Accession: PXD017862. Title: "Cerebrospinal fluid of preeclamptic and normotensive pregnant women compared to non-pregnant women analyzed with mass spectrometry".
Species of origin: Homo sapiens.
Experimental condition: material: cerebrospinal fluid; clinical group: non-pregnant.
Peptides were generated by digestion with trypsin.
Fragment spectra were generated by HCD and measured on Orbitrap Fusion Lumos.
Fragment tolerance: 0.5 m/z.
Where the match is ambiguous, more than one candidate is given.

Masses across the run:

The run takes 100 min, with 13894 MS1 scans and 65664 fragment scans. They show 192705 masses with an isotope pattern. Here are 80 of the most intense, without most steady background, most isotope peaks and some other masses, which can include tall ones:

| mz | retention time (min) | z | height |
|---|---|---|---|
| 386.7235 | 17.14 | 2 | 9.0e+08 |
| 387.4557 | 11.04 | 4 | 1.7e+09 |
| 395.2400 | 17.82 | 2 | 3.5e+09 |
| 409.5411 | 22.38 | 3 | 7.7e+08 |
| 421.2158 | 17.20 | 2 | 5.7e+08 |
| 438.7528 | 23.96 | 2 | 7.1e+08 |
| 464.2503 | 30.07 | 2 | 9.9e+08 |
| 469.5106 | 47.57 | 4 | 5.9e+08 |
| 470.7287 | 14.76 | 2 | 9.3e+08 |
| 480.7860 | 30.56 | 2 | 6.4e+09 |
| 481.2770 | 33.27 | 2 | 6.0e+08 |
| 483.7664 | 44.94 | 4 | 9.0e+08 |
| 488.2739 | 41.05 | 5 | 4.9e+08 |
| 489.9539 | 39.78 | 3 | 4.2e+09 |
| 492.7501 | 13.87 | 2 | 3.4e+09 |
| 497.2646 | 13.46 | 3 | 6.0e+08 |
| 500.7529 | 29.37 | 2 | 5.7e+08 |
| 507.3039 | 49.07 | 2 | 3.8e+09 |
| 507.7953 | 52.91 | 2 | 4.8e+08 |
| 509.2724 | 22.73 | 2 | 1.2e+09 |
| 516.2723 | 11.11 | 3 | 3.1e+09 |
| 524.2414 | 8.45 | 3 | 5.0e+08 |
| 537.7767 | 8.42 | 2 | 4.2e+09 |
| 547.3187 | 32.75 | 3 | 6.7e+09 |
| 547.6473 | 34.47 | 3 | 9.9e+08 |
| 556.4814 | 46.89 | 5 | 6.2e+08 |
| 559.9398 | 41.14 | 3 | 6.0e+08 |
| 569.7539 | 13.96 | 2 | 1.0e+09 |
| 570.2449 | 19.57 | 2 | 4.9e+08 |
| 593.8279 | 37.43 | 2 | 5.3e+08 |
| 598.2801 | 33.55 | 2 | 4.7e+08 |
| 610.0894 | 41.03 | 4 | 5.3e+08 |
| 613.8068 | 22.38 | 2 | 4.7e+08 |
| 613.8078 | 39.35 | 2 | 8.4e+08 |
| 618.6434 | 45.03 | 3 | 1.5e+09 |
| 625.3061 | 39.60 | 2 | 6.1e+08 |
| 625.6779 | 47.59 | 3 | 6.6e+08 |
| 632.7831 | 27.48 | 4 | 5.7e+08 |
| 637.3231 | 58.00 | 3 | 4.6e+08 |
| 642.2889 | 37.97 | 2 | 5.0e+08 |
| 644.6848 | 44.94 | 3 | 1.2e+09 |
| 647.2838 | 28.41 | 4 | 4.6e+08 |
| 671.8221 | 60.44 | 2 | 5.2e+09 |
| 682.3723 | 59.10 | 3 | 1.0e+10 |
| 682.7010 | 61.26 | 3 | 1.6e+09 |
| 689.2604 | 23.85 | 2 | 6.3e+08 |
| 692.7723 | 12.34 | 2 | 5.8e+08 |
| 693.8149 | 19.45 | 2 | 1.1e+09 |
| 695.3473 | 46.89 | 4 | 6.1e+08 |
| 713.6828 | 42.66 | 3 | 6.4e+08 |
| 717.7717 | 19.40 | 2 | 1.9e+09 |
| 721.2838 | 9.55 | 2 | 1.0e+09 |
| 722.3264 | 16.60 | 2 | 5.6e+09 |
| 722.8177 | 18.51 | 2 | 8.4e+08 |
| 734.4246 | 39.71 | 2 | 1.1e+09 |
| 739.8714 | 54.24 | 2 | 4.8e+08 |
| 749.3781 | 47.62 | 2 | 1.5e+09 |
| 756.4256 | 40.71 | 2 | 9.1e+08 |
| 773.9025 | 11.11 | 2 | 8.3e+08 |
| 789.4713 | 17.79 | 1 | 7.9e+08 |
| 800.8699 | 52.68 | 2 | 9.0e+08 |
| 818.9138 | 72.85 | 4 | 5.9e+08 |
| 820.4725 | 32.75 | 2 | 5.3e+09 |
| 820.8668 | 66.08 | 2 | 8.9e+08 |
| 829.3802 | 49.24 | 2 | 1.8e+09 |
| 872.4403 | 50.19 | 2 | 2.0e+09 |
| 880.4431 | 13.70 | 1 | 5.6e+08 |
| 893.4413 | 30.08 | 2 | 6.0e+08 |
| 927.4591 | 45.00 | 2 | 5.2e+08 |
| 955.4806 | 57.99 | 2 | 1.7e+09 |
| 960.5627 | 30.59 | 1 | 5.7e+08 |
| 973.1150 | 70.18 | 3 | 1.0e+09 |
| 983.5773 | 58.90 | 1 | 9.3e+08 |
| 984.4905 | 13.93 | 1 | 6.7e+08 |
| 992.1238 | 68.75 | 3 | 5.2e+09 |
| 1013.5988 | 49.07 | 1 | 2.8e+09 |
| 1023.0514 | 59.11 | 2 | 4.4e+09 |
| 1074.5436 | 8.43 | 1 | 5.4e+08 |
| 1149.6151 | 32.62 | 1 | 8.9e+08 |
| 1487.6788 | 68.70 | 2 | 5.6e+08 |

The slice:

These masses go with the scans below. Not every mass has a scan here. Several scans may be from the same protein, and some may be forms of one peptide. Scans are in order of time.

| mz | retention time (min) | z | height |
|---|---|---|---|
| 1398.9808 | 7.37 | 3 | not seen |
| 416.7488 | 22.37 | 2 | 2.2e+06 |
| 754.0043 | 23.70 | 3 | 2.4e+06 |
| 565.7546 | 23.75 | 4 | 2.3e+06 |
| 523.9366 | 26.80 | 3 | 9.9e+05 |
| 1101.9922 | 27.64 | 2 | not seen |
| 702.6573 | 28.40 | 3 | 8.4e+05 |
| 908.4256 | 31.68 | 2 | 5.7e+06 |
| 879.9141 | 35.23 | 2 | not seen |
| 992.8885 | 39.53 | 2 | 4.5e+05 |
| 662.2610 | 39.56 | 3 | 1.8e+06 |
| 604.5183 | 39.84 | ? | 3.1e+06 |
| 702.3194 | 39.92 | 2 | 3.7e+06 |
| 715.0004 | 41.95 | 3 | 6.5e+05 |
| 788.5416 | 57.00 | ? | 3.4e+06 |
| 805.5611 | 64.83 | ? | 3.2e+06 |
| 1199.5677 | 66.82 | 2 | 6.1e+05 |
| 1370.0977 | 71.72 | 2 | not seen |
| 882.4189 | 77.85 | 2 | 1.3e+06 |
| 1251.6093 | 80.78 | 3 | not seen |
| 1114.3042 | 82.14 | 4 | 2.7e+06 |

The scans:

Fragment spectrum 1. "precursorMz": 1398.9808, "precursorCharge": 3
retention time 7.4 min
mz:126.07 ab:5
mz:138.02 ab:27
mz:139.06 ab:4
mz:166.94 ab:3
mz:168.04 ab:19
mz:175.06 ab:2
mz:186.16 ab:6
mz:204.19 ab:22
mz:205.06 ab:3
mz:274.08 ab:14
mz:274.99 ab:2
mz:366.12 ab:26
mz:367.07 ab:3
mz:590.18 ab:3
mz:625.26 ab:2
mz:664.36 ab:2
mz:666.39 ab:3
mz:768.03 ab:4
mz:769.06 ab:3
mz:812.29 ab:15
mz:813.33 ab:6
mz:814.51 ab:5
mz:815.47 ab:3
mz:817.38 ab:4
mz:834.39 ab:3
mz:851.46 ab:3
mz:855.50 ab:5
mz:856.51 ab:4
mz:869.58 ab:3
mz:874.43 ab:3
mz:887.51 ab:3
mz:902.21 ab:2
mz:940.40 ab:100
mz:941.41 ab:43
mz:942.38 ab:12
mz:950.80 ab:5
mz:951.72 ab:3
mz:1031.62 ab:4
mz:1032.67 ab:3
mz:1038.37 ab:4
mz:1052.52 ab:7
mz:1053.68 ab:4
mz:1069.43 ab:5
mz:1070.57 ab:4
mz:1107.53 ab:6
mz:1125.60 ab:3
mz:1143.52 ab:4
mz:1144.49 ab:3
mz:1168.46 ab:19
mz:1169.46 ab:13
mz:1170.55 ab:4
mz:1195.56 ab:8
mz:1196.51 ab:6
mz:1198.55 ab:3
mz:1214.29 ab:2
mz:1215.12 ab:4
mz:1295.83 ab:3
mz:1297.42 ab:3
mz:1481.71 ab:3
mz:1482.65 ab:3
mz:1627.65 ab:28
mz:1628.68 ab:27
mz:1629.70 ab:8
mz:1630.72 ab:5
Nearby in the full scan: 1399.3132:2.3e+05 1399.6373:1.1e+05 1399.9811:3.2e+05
Proposed peptides:
1. LC(+57.02)C(+57.02)RM(+15.99)TFGTAGLRSAMGAGFC(+57.02)YINDLTVIQSTQGMYK [25%]
2. YYDQ(+0.98)AEDESHSFTLTSETNTATVTQLSPGHIYGFQVR with an M+1 precursor [10%]
3. YYDQAEDESHSFTLTSETN(+0.98)TATVTQLSPGHIYGFQVR with an M+1 precursor [10%]
4. other [55%]
Fragment assignments, assuming the first: {"b(2)++": 138.02, "b(2)": 274.08, "b(4)": 590.18, "y(9)-NH3": 1038.37, "b(9)": 1143.52, "b(9) 13C": 1144.49, "b(10)": 1214.29, "b(14)": 1627.65, "b(14) 13C": 1628.68}

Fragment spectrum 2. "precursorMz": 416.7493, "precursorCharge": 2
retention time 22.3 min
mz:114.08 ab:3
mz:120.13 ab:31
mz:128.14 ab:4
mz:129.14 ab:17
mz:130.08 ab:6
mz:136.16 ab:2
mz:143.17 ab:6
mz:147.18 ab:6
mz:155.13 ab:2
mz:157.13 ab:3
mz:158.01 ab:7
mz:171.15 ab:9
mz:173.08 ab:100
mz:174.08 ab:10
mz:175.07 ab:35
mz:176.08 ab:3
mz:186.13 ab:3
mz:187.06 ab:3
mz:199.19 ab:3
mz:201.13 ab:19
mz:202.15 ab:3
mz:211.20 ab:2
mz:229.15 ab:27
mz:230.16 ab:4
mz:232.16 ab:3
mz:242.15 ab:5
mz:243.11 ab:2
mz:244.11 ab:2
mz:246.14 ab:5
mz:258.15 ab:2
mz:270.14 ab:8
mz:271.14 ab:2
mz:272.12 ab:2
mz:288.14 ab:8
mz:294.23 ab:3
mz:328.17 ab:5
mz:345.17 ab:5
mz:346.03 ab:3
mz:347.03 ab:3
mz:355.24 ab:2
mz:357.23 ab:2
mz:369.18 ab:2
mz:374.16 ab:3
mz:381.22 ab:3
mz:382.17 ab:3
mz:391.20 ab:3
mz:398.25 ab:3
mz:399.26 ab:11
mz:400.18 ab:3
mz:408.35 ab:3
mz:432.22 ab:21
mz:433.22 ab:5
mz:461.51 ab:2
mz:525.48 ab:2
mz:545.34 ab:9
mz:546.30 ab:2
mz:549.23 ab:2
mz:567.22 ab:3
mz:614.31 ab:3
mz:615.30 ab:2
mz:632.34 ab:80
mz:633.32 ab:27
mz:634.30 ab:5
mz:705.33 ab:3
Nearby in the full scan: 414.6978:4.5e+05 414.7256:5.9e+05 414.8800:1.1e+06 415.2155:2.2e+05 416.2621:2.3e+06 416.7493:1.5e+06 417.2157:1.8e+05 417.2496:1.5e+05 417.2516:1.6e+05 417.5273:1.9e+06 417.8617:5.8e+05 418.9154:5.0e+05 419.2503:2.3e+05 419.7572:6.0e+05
Proposed peptides:
1. SISISVAR [90%]
Fragment assignments: {"y(1)-H2O": 157.13, "a(2)": 173.08, "y(1)": 175.07, "b(2)": 201.13, "y(2)-NH3": 229.15, "y(2)": 246.14, "b(3)-H2O": 270.14, "b(3)": 288.14, "y(3)-NH3": 328.17, "y(3)": 345.17, "y(4)": 432.22, "y(4) 13C": 433.22, "y(5)": 545.34, "y(5) 13C": 546.30, "y(6)-H2O": 614.31, "y(6)": 632.34, "y(6) 13C": 633.32}

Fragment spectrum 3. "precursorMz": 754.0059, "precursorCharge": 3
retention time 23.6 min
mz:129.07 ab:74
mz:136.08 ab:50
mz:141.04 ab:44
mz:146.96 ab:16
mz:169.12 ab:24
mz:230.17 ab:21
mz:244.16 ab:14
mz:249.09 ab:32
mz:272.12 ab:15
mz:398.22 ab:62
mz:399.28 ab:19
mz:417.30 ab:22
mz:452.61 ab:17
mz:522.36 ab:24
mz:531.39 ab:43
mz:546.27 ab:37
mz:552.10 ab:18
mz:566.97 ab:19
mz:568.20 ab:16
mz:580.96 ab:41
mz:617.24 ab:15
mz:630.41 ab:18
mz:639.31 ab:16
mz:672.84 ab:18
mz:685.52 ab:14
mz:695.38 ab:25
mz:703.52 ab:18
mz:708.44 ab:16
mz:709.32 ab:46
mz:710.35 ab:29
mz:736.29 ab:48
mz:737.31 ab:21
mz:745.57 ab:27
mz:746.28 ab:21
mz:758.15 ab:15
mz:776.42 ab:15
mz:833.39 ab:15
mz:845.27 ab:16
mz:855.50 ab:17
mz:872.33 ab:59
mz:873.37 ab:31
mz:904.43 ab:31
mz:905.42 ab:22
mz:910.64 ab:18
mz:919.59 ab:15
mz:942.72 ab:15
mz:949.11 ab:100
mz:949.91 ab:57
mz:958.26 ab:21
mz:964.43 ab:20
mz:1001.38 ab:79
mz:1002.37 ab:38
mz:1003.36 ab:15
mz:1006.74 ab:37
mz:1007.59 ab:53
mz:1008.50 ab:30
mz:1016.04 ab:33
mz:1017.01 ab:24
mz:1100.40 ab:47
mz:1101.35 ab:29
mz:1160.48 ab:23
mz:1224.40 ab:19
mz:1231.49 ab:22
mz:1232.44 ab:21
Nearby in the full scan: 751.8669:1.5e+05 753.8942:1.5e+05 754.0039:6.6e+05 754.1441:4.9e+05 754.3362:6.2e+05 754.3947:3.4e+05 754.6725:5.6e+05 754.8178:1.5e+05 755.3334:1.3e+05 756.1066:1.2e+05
Proposed peptides:
1. TKEEYGHSEVVEYYC(+57.02)NPR [99%]
Fragment assignments: {"imm(Y)": 136.08, "b(2)": 230.17, "y(2)": 272.12, "b(9)-H2O++": 522.36, "b(9)++": 531.39, "y(4)": 546.27, "b(10)++": 580.96, "b(11)++": 630.41, "y(11)++ or b(6)": 708.44, "y(5)": 709.32, "b(13)++": 776.42, "b(7)": 845.27, "y(6)": 872.33, "y(6) 13C": 873.37, "a(8)": 904.43, "y(7)": 1001.38, "y(7) 13C": 1002.37, "y(16)++": 1016.04, "y(8)": 1100.40, "y(8) 13C": 1101.35, "b(10)": 1160.48}

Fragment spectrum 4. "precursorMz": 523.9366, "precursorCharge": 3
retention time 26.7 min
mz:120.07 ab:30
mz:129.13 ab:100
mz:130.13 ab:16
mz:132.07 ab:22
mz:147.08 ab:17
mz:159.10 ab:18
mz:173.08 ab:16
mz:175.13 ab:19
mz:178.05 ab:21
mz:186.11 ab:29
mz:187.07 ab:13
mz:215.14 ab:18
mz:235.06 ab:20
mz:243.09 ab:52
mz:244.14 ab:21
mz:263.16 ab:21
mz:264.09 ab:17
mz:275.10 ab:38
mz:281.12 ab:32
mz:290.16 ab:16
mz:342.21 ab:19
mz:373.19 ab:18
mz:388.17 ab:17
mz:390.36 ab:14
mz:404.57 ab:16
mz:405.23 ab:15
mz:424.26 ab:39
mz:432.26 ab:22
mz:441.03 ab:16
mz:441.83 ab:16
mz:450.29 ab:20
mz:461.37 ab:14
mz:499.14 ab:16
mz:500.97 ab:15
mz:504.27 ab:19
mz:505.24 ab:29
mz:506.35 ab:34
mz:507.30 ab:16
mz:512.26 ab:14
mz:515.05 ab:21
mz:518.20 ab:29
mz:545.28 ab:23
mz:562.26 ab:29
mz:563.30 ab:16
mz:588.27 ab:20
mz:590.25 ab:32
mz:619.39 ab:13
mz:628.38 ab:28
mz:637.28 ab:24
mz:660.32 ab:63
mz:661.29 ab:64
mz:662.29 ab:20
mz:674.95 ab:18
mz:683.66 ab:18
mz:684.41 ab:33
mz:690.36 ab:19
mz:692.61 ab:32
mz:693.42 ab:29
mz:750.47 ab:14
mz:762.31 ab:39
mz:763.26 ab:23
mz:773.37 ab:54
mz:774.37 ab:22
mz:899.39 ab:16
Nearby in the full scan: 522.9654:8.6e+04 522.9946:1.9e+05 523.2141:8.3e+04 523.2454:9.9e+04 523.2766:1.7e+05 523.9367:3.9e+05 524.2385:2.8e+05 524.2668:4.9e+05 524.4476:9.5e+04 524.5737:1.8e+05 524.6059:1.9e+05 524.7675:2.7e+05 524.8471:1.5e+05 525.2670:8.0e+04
Proposed peptides:
1. GKEGWIHTVCINGR [99%]
Fragment assignments: {"imm(W)": 159.10, "y(1)": 175.13, "b(2)": 186.11, "y(8)++": 450.29, "y(13)+++ or b(9)++": 505.24, "precursor-H2O+++": 518.20, "y(5)": 562.26, "y(11)++": 628.38, "y(6)": 661.29, "y(6) 13C": 662.29, "y(12)++": 692.61, "y(7)": 762.31, "y(7) 13C": 763.26, "y(8)": 899.39}

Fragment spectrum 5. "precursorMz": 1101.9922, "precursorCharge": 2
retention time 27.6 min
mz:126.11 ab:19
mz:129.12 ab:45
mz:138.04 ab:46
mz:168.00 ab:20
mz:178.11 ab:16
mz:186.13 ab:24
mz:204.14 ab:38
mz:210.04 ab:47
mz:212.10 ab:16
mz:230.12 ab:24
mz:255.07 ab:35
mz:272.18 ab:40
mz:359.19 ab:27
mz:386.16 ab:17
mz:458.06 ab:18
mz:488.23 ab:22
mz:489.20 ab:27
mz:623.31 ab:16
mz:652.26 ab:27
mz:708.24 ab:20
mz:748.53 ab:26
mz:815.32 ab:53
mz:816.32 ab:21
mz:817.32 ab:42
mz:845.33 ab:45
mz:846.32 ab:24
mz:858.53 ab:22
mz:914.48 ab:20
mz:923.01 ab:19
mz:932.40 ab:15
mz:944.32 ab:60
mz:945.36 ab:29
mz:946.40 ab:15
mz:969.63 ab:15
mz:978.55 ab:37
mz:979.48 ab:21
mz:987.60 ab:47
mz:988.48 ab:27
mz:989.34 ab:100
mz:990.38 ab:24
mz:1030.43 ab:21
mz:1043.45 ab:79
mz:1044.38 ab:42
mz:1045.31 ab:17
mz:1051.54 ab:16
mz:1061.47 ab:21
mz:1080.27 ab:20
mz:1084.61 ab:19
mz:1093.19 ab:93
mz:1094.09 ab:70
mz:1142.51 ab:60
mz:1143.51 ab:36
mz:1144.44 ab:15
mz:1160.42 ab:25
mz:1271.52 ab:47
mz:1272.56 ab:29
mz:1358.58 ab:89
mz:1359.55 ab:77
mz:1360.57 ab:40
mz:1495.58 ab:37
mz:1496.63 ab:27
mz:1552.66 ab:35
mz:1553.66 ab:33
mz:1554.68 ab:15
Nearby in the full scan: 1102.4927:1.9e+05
Compared with scan 3, the neutral mass is about 57.03 Da lighter. Shared peaks include that scan's b(2), b(7), b(10) and y(2). Moved by the same mass: that scan's y(4) to 489.20, y(5) to 652.26, y(6) to 815.32, y(7) to 944.32, y(8) to 1043.45.
Proposed peptides:
1. TKEEYGHSEVVEYYCNPR [99%]
Fragment assignments: {"b(2)-H2O": 212.10, "b(2)": 230.12, "y(2)-NH3": 255.07, "y(2)": 272.18, "b(3)": 359.19, "y(3)": 386.16, "b(4)": 488.23, "y(4)": 489.20, "a(5)": 623.31, "y(5)": 652.26, "b(6)": 708.24, "y(12)++": 748.53, "y(6)": 815.32, "y(6) 13C": 816.32, "a(7)": 817.32, "b(7)": 845.33, "b(7) 13C": 846.32, "y(14)++": 858.53, "y(15)++": 923.01, "b(8)": 932.40, "y(7)": 944.32, "y(7) 13C": 945.36, "y(16)++": 987.60, "y(8)": 1043.45, "y(8) 13C": 1044.38, "y(17)++": 1051.54, "b(9)": 1061.47, "precursor-H2O++": 1093.19, "y(9)": 1142.51, "y(9) 13C": 1143.51, "b(10)": 1160.42, "y(10)": 1271.52, "y(10) 13C": 1272.56, "y(11)": 1358.58, "y(11) 13C": 1359.55, "y(12)": 1495.58, "y(12) 13C": 1496.63, "y(13)": 1552.66, "y(13) 13C": 1553.66}

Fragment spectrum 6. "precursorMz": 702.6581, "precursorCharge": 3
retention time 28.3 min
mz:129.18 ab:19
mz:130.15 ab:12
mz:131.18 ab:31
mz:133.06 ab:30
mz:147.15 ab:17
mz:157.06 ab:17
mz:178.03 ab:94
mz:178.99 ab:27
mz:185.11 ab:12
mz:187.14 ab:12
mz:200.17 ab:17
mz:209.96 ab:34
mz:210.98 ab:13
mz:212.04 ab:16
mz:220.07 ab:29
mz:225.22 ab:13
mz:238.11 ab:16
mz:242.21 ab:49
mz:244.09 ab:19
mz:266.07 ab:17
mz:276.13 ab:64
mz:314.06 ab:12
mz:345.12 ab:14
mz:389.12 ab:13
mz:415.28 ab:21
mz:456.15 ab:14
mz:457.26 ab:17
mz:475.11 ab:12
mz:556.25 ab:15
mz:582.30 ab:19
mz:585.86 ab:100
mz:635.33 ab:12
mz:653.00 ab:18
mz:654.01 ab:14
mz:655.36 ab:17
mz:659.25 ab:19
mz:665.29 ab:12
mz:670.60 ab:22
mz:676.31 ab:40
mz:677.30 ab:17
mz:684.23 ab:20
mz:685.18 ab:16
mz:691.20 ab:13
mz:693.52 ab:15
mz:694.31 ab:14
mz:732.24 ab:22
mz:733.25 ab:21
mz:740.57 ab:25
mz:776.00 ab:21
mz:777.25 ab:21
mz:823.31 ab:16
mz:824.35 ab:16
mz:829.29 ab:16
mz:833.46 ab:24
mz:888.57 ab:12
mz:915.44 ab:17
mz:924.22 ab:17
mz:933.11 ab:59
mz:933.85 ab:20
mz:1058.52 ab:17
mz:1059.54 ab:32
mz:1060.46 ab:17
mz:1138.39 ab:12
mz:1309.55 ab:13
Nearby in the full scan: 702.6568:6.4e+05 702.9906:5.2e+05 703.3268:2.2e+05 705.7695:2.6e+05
Proposed peptides:
1. LQAQDAGIYECHTPSTDTR [99%]
Fragment assignments: {"y(1)-H2O or b(3)++": 157.06, "b(2)": 242.21, "y(2)": 276.13, "y(7)++": 389.12, "y(12)+++ or y(4)-NH3": 475.11, "b(5)": 556.25, "y(11)++": 655.36, "y(6)-NH3 or y(18)-H2O+++": 659.25, "b(12)++ or y(18)+++": 665.29, "y(6)": 676.31, "y(6) 13C": 677.30, "b(7)": 684.23, "y(13)++": 740.57, "y(14)++": 776.00, "y(15)++": 833.46, "y(17)++": 933.11, "y(11)": 1309.55}

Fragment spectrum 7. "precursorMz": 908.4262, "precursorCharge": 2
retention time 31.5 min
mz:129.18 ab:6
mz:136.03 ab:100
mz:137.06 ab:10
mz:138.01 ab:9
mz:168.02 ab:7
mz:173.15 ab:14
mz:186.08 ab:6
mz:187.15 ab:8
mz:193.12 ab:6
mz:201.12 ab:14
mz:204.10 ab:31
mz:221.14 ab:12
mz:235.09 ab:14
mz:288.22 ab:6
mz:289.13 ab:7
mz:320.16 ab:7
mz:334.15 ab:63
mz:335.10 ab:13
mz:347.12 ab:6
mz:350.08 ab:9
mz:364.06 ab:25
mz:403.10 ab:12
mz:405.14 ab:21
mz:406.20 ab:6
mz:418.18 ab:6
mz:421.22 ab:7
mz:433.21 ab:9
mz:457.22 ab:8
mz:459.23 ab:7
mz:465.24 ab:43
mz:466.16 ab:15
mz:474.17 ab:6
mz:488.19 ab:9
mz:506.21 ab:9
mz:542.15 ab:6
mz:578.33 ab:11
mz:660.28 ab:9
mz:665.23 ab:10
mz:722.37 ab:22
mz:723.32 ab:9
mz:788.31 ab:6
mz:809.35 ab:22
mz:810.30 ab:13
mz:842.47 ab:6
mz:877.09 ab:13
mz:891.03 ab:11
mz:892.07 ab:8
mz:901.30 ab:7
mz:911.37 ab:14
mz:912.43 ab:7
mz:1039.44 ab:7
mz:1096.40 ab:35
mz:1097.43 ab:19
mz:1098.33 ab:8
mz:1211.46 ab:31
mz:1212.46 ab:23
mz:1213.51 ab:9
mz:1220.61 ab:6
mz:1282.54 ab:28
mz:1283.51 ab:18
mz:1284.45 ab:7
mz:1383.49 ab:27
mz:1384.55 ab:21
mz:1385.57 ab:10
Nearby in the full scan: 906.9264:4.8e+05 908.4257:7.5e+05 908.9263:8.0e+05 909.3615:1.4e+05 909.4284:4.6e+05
Proposed peptides:
1. LGYVTADGETSGSITC(+57.02)GK [99%]
Fragment assignments: {"y(1)-H2O": 129.18, "imm(Y)": 136.03, "y(2)-H2O": 186.08, "y(2)-NH3": 187.15, "y(2)": 204.10, "b(3)": 334.15, "y(3)-NH3": 347.12, "y(3)": 364.06, "a(4)": 405.14, "b(4)": 433.21, "y(4)": 465.24, "y(4) 13C": 466.16, "a(5)": 506.21, "y(5)": 578.33, "y(6)": 665.23, "y(7)": 722.37, "y(7) 13C": 723.32, "y(8)": 809.35, "y(8) 13C": 810.30, "y(10)": 1039.44, "y(11)": 1096.40, "y(11) 13C": 1097.43, "y(12)": 1211.46, "y(12) 13C": 1212.46, "b(13)-H2O": 1220.61, "y(13)": 1282.54, "y(13) 13C": 1283.51, "y(14)": 1383.49, "y(14) 13C": 1384.55}

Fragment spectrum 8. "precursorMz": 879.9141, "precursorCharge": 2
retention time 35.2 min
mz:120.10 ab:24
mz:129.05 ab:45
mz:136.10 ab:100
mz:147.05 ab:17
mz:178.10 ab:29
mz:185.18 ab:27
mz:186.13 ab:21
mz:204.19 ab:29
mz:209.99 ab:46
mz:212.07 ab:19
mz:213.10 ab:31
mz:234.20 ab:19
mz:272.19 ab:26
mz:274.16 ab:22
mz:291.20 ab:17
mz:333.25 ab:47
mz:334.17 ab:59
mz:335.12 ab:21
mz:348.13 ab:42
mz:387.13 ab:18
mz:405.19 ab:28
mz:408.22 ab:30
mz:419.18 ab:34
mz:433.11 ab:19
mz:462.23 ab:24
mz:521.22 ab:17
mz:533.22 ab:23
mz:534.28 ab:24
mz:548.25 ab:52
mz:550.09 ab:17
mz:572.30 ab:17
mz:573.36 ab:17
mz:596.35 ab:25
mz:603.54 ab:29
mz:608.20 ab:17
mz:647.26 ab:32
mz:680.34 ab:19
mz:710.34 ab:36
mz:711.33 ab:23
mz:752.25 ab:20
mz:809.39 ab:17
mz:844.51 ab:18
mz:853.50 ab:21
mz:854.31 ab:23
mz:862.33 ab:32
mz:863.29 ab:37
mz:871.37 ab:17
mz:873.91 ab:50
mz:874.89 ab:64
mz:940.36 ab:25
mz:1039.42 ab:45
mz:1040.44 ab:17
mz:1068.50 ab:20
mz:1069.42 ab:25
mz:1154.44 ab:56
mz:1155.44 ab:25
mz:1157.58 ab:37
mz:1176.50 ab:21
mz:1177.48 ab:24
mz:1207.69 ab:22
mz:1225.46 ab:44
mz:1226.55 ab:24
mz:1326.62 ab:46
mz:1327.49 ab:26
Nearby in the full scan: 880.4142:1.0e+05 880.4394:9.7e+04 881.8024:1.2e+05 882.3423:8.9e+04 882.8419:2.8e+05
Relative to scan 7, this peptide measures about 57.02 Da lighter. The peaks in common include that scan's b(3), b(4) and y(2). Moved by the same mass: scan 7's y(4) to 408.22, y(5) to 521.22, y(6) to 608.20, y(8) to 752.25, y(11) to 1039.42.
Proposed peptides:
1. LGYVTADGETSGSITCGK [99%]
Fragment assignments: {"y(1)-H2O": 129.05, "imm(Y)": 136.10, "y(1)": 147.05, "y(2)": 204.19, "b(3)": 334.17, "a(4)": 405.19, "y(4)": 408.22, "b(4)": 433.11, "y(5)": 521.22, "b(5)": 534.28, "y(6)": 608.20, "y(8)": 752.25, "y(9)": 853.50, "y(11)": 1039.42, "y(11) 13C": 1040.44, "y(12)": 1154.44, "y(12) 13C": 1155.44, "y(13)": 1225.46, "y(13) 13C": 1226.55, "y(14)": 1326.62, "y(14) 13C": 1327.49}

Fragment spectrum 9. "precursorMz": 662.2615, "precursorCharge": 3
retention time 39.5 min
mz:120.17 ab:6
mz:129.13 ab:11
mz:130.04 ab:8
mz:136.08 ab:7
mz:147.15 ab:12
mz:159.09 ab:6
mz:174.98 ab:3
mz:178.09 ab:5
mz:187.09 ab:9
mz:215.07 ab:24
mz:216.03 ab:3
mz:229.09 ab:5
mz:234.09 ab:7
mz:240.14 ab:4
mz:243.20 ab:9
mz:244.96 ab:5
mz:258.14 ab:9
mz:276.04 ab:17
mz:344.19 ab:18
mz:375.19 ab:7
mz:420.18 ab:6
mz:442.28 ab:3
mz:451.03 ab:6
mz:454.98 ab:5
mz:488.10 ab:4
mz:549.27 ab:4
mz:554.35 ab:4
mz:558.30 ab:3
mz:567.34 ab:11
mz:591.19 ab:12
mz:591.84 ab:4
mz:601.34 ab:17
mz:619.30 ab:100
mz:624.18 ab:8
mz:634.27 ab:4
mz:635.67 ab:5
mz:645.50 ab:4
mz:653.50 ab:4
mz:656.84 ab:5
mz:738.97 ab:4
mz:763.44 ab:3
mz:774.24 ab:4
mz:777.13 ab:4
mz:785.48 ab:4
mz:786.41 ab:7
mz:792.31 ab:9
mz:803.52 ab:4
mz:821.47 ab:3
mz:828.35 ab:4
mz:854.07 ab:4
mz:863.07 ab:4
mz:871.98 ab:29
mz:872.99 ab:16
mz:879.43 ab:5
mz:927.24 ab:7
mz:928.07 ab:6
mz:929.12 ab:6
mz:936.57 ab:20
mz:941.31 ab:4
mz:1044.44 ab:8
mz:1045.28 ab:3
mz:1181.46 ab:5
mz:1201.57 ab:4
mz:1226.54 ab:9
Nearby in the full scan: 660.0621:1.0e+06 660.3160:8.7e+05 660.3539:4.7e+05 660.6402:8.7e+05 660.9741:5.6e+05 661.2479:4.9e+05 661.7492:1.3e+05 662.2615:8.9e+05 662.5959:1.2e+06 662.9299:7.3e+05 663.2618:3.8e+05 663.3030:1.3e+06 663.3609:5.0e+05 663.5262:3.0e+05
Proposed peptides:
1. IEGDEEMHCSDDGFWSK [99%]
Fragment assignments: {"imm(F)": 120.17, "y(1)-H2O": 129.13, "y(1)": 147.15, "imm(W)": 159.09, "a(2)": 215.07, "y(2)": 234.09, "b(2)": 243.20, "y(3)": 420.18, "y(4)-H2O": 549.27, "y(4)": 567.34, "y(10)++": 591.19, "y(11)++": 656.84, "y(15)++": 871.98, "y(16)++": 936.57, "y(9) or b(9)": 1044.44, "y(10)": 1181.46}

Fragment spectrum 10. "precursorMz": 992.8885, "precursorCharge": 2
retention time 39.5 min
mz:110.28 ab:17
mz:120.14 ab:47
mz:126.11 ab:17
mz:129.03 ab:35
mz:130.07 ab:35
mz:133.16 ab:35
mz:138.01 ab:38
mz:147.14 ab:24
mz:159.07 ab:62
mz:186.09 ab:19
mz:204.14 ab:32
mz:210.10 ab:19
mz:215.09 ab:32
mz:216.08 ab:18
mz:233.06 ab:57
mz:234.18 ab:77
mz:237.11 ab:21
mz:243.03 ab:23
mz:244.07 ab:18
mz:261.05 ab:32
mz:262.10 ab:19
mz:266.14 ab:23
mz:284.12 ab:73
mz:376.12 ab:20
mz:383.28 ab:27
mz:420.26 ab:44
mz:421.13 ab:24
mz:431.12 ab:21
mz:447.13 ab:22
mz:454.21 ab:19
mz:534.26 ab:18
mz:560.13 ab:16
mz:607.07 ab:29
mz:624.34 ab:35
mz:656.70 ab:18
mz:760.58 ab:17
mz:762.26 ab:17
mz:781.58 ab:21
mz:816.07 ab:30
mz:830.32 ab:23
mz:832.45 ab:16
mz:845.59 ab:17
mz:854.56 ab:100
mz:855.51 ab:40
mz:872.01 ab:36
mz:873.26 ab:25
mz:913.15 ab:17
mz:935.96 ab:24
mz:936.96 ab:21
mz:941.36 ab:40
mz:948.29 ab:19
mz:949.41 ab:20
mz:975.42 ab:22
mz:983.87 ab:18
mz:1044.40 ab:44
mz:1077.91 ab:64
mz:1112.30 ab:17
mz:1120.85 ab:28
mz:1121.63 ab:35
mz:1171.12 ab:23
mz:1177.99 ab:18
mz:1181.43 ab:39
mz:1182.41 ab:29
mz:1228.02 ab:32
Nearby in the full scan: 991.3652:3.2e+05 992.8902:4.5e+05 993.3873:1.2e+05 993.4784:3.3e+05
The same neutral mass as scan 9, in a different charge state and at about the same time. Recurring here: that scan's b(2), y(1), y(2), y(3), y(10), y(11)++ and y(15)++.
Proposed peptides:
1. IEGDEEMHCSDDGFWSK [99%]
Fragment assignments: {"imm(F)": 120.14, "y(1)-NH3": 130.07, "y(1)": 147.14, "imm(W)": 159.07, "a(2)": 215.09, "y(2)": 234.18, "b(2)": 243.03, "y(3)": 420.26, "y(5)": 624.34, "y(11)++": 656.70, "y(7)": 854.56, "y(7) 13C": 855.51, "y(15)++": 872.01, "y(8) or b(8)": 941.36, "precursor-H2O++": 983.87, "y(9)": 1044.40, "y(10)": 1181.43, "y(10) 13C": 1182.41}

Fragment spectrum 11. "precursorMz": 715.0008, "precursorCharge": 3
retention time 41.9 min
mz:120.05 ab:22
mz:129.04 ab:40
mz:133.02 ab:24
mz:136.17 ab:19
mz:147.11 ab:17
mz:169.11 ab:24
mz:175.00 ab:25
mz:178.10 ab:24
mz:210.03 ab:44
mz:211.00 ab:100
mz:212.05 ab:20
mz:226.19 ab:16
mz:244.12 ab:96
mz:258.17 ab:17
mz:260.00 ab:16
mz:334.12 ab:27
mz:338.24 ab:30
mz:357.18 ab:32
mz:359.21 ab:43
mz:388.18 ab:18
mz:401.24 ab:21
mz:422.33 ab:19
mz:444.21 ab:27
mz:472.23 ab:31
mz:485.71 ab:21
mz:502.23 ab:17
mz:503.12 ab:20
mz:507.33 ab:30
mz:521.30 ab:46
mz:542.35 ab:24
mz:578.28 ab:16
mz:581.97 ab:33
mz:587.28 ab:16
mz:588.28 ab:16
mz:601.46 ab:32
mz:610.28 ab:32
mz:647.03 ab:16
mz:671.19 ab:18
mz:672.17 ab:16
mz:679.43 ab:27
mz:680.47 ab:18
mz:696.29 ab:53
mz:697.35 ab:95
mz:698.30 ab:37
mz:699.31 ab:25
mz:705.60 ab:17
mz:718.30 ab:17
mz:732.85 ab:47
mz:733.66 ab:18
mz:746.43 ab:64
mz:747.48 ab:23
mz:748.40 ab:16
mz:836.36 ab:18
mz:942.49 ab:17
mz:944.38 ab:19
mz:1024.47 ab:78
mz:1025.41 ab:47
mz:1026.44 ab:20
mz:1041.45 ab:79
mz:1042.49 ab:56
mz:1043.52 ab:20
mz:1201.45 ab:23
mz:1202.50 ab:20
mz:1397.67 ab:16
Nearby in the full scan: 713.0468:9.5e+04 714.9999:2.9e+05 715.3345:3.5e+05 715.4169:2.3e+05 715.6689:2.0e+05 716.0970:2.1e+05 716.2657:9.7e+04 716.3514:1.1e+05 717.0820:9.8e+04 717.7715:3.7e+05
Proposed peptides:
1. SHAPNPAAPVC(+57.02)PC(+57.02)LEGFYR [99%]
Fragment assignments: {"imm(F)": 120.05, "imm(Y)": 136.17, "y(1)": 175.00, "y(2)": 338.24, "b(9)++": 422.33, "b(10)++": 472.23, "b(5)": 507.33, "y(8)++": 521.30, "y(4)": 542.35, "b(6)-NH3": 587.28, "y(9)++": 601.46, "y(5)": 671.19, "b(8)": 746.43, "b(8) 13C": 747.48, "b(10)": 942.49, "y(7)": 944.38, "y(8)": 1041.45, "y(8) 13C": 1042.49, "y(9)": 1201.45, "y(9) 13C": 1202.50, "y(11)": 1397.67}

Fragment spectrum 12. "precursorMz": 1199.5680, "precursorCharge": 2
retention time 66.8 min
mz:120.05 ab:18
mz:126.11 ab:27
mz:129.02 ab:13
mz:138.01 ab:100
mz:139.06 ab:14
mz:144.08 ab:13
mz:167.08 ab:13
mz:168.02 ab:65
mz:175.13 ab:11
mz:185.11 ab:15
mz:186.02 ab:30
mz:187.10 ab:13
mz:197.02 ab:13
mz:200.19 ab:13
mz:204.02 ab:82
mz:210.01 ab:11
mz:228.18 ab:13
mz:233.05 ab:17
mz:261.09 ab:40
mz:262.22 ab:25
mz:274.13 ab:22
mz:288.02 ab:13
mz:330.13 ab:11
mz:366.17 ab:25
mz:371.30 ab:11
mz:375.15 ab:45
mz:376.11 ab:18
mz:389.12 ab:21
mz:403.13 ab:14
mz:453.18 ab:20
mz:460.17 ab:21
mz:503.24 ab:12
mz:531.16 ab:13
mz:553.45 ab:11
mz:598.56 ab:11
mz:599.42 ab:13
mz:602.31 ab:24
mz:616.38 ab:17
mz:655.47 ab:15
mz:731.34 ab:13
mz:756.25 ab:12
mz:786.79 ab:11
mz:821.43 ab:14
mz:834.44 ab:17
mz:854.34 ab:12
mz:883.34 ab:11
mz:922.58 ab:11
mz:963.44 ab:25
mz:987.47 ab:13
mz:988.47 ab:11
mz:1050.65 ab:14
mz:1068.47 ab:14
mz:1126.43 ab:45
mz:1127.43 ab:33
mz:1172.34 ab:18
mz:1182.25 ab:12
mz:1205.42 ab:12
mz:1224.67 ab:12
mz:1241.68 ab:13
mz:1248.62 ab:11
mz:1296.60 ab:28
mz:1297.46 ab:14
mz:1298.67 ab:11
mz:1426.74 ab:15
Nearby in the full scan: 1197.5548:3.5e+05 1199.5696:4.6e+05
Proposed peptides:
1. IFNIQLEDEGIYECEAENIR [99%]
Fragment assignments: {"imm(F)": 120.05, "y(1)": 175.13, "b(2)": 261.09, "b(3)": 375.15, "y(4)": 531.16, "y(5)": 602.31, "b(5)": 616.38, "y(6)": 731.34, "y(7)": 834.44, "y(8)": 963.44, "y(9)": 1126.43, "y(9) 13C": 1127.43, "y(11)": 1296.60, "y(11) 13C": 1297.46}

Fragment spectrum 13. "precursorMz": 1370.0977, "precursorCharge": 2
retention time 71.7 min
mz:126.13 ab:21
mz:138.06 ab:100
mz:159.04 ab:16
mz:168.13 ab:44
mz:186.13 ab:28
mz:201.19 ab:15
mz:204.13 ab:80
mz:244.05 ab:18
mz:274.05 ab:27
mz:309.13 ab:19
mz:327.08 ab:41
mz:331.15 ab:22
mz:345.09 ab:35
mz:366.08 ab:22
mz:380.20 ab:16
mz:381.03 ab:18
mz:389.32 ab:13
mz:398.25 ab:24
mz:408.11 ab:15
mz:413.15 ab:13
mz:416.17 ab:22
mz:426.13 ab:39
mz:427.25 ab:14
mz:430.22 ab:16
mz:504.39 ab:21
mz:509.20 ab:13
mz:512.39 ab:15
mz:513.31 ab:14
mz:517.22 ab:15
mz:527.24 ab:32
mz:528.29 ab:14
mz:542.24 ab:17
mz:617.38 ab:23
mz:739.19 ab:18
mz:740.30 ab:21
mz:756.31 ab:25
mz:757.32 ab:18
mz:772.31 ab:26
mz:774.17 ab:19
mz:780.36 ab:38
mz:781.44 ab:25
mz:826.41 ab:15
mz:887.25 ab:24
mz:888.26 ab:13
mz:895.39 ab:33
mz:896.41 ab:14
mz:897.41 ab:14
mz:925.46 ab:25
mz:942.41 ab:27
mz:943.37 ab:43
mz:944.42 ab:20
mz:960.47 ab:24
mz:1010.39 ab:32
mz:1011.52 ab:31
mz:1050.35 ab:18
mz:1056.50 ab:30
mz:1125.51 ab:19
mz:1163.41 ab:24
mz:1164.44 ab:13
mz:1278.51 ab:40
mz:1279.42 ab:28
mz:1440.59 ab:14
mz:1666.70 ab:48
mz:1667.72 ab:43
Proposed peptides:
1. ENTVTNDWIPEGEEDDDYLDLEK [99%]
Fragment assignments: {"imm(W)": 159.04, "b(2)": 244.05, "b(3)-H2O": 327.08, "b(3)": 345.09, "y(3)": 389.32, "a(4)": 416.17, "b(4)-H2O": 426.13, "b(4)-H2O 13C": 427.25, "y(4)": 504.39, "a(5)": 517.22, "b(5)-H2O": 527.24, "b(5)-H2O 13C": 528.29, "y(5)": 617.38, "b(7)-H2O": 756.31, "b(7)": 774.17, "y(6)": 780.36, "y(6) 13C": 781.44, "y(7)": 895.39, "y(7) 13C": 896.41, "b(8)-H2O": 942.41, "b(8)-NH3": 943.37, "b(8)-NH3 13C": 944.42, "b(8)": 960.47, "y(8)": 1010.39, "b(9)-NH3": 1056.50, "y(9)": 1125.51, "y(12)": 1440.59, "y(14)": 1666.70, "y(14) 13C": 1667.72}

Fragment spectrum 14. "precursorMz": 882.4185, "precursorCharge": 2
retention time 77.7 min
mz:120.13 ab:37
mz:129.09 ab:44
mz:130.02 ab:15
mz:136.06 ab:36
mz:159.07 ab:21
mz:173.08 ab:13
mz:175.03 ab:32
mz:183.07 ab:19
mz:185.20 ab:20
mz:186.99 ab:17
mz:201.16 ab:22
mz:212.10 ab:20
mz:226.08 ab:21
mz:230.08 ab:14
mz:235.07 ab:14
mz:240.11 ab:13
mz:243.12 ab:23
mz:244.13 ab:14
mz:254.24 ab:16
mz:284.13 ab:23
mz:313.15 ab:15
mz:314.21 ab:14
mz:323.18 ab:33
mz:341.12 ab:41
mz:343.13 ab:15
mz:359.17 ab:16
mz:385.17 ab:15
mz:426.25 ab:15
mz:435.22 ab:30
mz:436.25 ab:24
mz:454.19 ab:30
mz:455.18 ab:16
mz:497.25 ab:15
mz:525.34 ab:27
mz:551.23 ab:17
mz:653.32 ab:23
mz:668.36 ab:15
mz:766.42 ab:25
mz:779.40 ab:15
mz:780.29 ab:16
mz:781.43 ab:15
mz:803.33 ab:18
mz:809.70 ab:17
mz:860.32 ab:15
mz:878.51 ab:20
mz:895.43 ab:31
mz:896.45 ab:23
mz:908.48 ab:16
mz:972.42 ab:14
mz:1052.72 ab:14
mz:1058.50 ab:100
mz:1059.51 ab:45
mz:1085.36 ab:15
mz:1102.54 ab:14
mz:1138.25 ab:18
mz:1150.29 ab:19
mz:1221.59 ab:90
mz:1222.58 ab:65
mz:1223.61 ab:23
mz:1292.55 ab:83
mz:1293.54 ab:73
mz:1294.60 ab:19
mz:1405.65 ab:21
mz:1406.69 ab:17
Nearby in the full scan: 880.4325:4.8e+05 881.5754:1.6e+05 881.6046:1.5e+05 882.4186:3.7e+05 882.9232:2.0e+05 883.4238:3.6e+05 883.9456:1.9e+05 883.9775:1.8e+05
Proposed peptides:
1. EAGTLAYYEICDFLR [99%]
Fragment assignments: {"imm(F)": 120.13, "imm(Y)": 136.06, "a(2)": 173.08, "y(1)": 175.03, "b(2)-H2O": 183.07, "b(2)": 201.16, "a(3)": 230.08, "b(3)-H2O": 240.11, "b(4)-H2O": 341.12, "b(4)": 359.17, "y(3)": 435.22, "b(5)-H2O": 454.19, "b(6)-H2O": 525.34, "y(5)": 653.32, "y(6)": 766.42, "y(7)": 895.43, "y(8)": 1058.50, "y(8) 13C": 1059.51, "y(9)": 1221.59, "y(9) 13C": 1222.58, "y(10)": 1292.55, "y(10) 13C": 1293.54, "y(11)": 1405.65, "y(11) 13C": 1406.69}

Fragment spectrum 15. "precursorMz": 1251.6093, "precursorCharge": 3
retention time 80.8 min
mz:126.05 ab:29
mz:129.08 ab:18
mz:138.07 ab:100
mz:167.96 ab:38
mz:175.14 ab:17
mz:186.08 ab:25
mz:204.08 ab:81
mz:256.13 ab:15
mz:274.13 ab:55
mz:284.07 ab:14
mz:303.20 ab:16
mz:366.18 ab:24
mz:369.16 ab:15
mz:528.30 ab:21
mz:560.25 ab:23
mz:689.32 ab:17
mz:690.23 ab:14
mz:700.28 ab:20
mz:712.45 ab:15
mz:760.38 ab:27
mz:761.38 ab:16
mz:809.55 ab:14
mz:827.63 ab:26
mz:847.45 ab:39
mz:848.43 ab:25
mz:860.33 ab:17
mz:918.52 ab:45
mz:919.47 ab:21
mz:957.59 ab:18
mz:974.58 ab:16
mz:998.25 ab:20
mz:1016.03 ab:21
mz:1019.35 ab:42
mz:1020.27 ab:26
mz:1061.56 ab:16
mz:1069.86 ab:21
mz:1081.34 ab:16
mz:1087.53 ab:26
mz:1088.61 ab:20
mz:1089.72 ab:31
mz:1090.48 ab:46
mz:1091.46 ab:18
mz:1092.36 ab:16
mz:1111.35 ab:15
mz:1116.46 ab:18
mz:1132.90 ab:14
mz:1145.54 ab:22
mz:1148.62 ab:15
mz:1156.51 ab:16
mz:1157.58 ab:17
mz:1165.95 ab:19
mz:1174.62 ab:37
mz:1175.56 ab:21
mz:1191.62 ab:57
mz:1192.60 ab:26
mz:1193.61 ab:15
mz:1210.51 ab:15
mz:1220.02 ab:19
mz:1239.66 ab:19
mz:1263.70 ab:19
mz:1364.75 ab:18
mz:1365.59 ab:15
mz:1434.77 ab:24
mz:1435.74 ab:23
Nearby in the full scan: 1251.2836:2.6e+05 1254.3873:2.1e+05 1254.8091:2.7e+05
Proposed peptides: unassigned

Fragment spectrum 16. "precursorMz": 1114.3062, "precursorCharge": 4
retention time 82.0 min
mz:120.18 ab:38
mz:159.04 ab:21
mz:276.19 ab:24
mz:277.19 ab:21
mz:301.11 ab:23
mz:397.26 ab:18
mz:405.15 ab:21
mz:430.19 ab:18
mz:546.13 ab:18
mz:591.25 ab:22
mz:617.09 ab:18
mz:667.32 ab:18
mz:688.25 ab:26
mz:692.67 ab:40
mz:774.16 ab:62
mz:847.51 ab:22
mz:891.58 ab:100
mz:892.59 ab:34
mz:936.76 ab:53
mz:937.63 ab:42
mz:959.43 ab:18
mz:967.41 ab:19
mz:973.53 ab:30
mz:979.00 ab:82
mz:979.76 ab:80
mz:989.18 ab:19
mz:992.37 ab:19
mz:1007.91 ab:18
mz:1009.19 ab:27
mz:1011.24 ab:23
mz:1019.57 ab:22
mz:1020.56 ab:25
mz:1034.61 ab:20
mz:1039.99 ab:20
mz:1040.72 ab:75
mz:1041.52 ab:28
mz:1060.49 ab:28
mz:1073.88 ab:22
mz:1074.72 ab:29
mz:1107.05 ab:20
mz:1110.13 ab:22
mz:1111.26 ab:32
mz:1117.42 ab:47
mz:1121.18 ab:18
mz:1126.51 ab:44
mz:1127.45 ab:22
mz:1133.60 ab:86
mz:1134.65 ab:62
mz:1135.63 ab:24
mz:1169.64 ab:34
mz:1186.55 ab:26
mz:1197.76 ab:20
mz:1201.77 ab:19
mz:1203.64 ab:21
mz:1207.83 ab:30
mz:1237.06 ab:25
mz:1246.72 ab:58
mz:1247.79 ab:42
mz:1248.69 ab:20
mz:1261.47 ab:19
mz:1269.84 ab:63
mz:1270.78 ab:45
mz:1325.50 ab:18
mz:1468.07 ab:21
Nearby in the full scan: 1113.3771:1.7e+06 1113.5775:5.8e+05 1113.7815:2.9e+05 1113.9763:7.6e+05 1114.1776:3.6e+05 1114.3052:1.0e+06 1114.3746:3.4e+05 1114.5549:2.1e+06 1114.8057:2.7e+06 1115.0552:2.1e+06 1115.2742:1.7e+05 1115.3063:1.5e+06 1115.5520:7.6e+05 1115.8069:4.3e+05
Proposed peptides:
1. AGFEWNEDGAGTTPSPGLQPAHLTFPLDYHLNQPFIFVLR with an M+1 precursor [85%]
2. other [15%]
Fragment assignments: {"imm(F)": 120.18, "imm(W)": 159.04, "b(3)": 276.19, "b(4)": 405.15, "b(5)": 591.25, "b(6)-NH3": 688.25, "y(11)++": 692.67, "y(12)++": 774.16, "y(7)": 891.58, "y(7) 13C": 892.59, "y(15)++": 936.76, "y(25)+++": 979.00, "y(26)+++": 1007.91, "y(8)": 1019.57, "y(27)+++": 1039.99, "b(10)-NH3 or y(17)++": 1060.49, "y(28)+++": 1073.88, "b(22)++": 1111.26, "y(18)++ or b(11)-NH3": 1117.42, "y(30)+++": 1126.51, "y(9)": 1133.60, "y(9) 13C": 1134.65, "y(10)": 1246.72, "y(10) 13C": 1247.79, "y(21)++": 1269.84}

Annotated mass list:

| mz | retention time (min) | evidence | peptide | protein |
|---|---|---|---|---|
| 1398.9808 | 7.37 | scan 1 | LC(+57.02)C(+57.02)RM(+15.99)TFGTAGLRSAMGAGFC(+57.02)YINDLTVIQSTQGMYK (only a guess) | - |
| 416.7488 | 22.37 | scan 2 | SISISVAR | KRT1 (or a close relative), a contaminant |
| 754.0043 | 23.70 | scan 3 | TKEEYGHSEVVEYYC(+57.02)NPR | CFH |
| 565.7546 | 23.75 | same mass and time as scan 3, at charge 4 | TKEEYGHSEVVEYYC(+57.02)NPR | CFH |
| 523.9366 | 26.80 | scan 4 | GKEGWIHTVCINGR | CFH |
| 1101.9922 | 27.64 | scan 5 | TKEEYGHSEVVEYYCNPR | CFH |
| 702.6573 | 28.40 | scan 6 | LQAQDAGIYECHTPSTDTR | IGSF8 |
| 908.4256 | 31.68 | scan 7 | LGYVTADGETSGSITC(+57.02)GK | CFH |
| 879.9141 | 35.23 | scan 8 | LGYVTADGETSGSITCGK | CFH |
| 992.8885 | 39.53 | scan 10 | IEGDEEMHCSDDGFWSK | CFH |
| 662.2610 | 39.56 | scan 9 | IEGDEEMHCSDDGFWSK | CFH |
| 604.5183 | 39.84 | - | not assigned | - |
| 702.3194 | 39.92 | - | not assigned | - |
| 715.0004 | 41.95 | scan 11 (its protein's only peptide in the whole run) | SHAPNPAAPVC(+57.02)PC(+57.02)LEGFYR | EPHB6 (rests on one peptide) |
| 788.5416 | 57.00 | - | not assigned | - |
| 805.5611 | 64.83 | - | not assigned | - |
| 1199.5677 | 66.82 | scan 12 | IFNIQLEDEGIYECEAENIR | CNTN1 |
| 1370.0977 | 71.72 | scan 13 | ENTVTNDWIPEGEEDDDYLDLEK | SERPIND1 |
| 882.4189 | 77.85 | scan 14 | EAGTLAYYEICDFLR | CHI3L1 |
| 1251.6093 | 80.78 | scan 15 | not assigned | - |
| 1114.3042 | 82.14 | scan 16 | AGFEWNEDGAGTTPSPGLQPAHLTFPLDYHLNQPFIFVLR with an M+1 precursor | SERPINF1 |

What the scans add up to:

- Scans 3, 4, 5, 7, 8, 9 and 10: 4 peptides of Complement factor H (CFH, P08603). These scans cover residues 184-200, 479-496, 645-662 and 783-796 of its 1231 residues.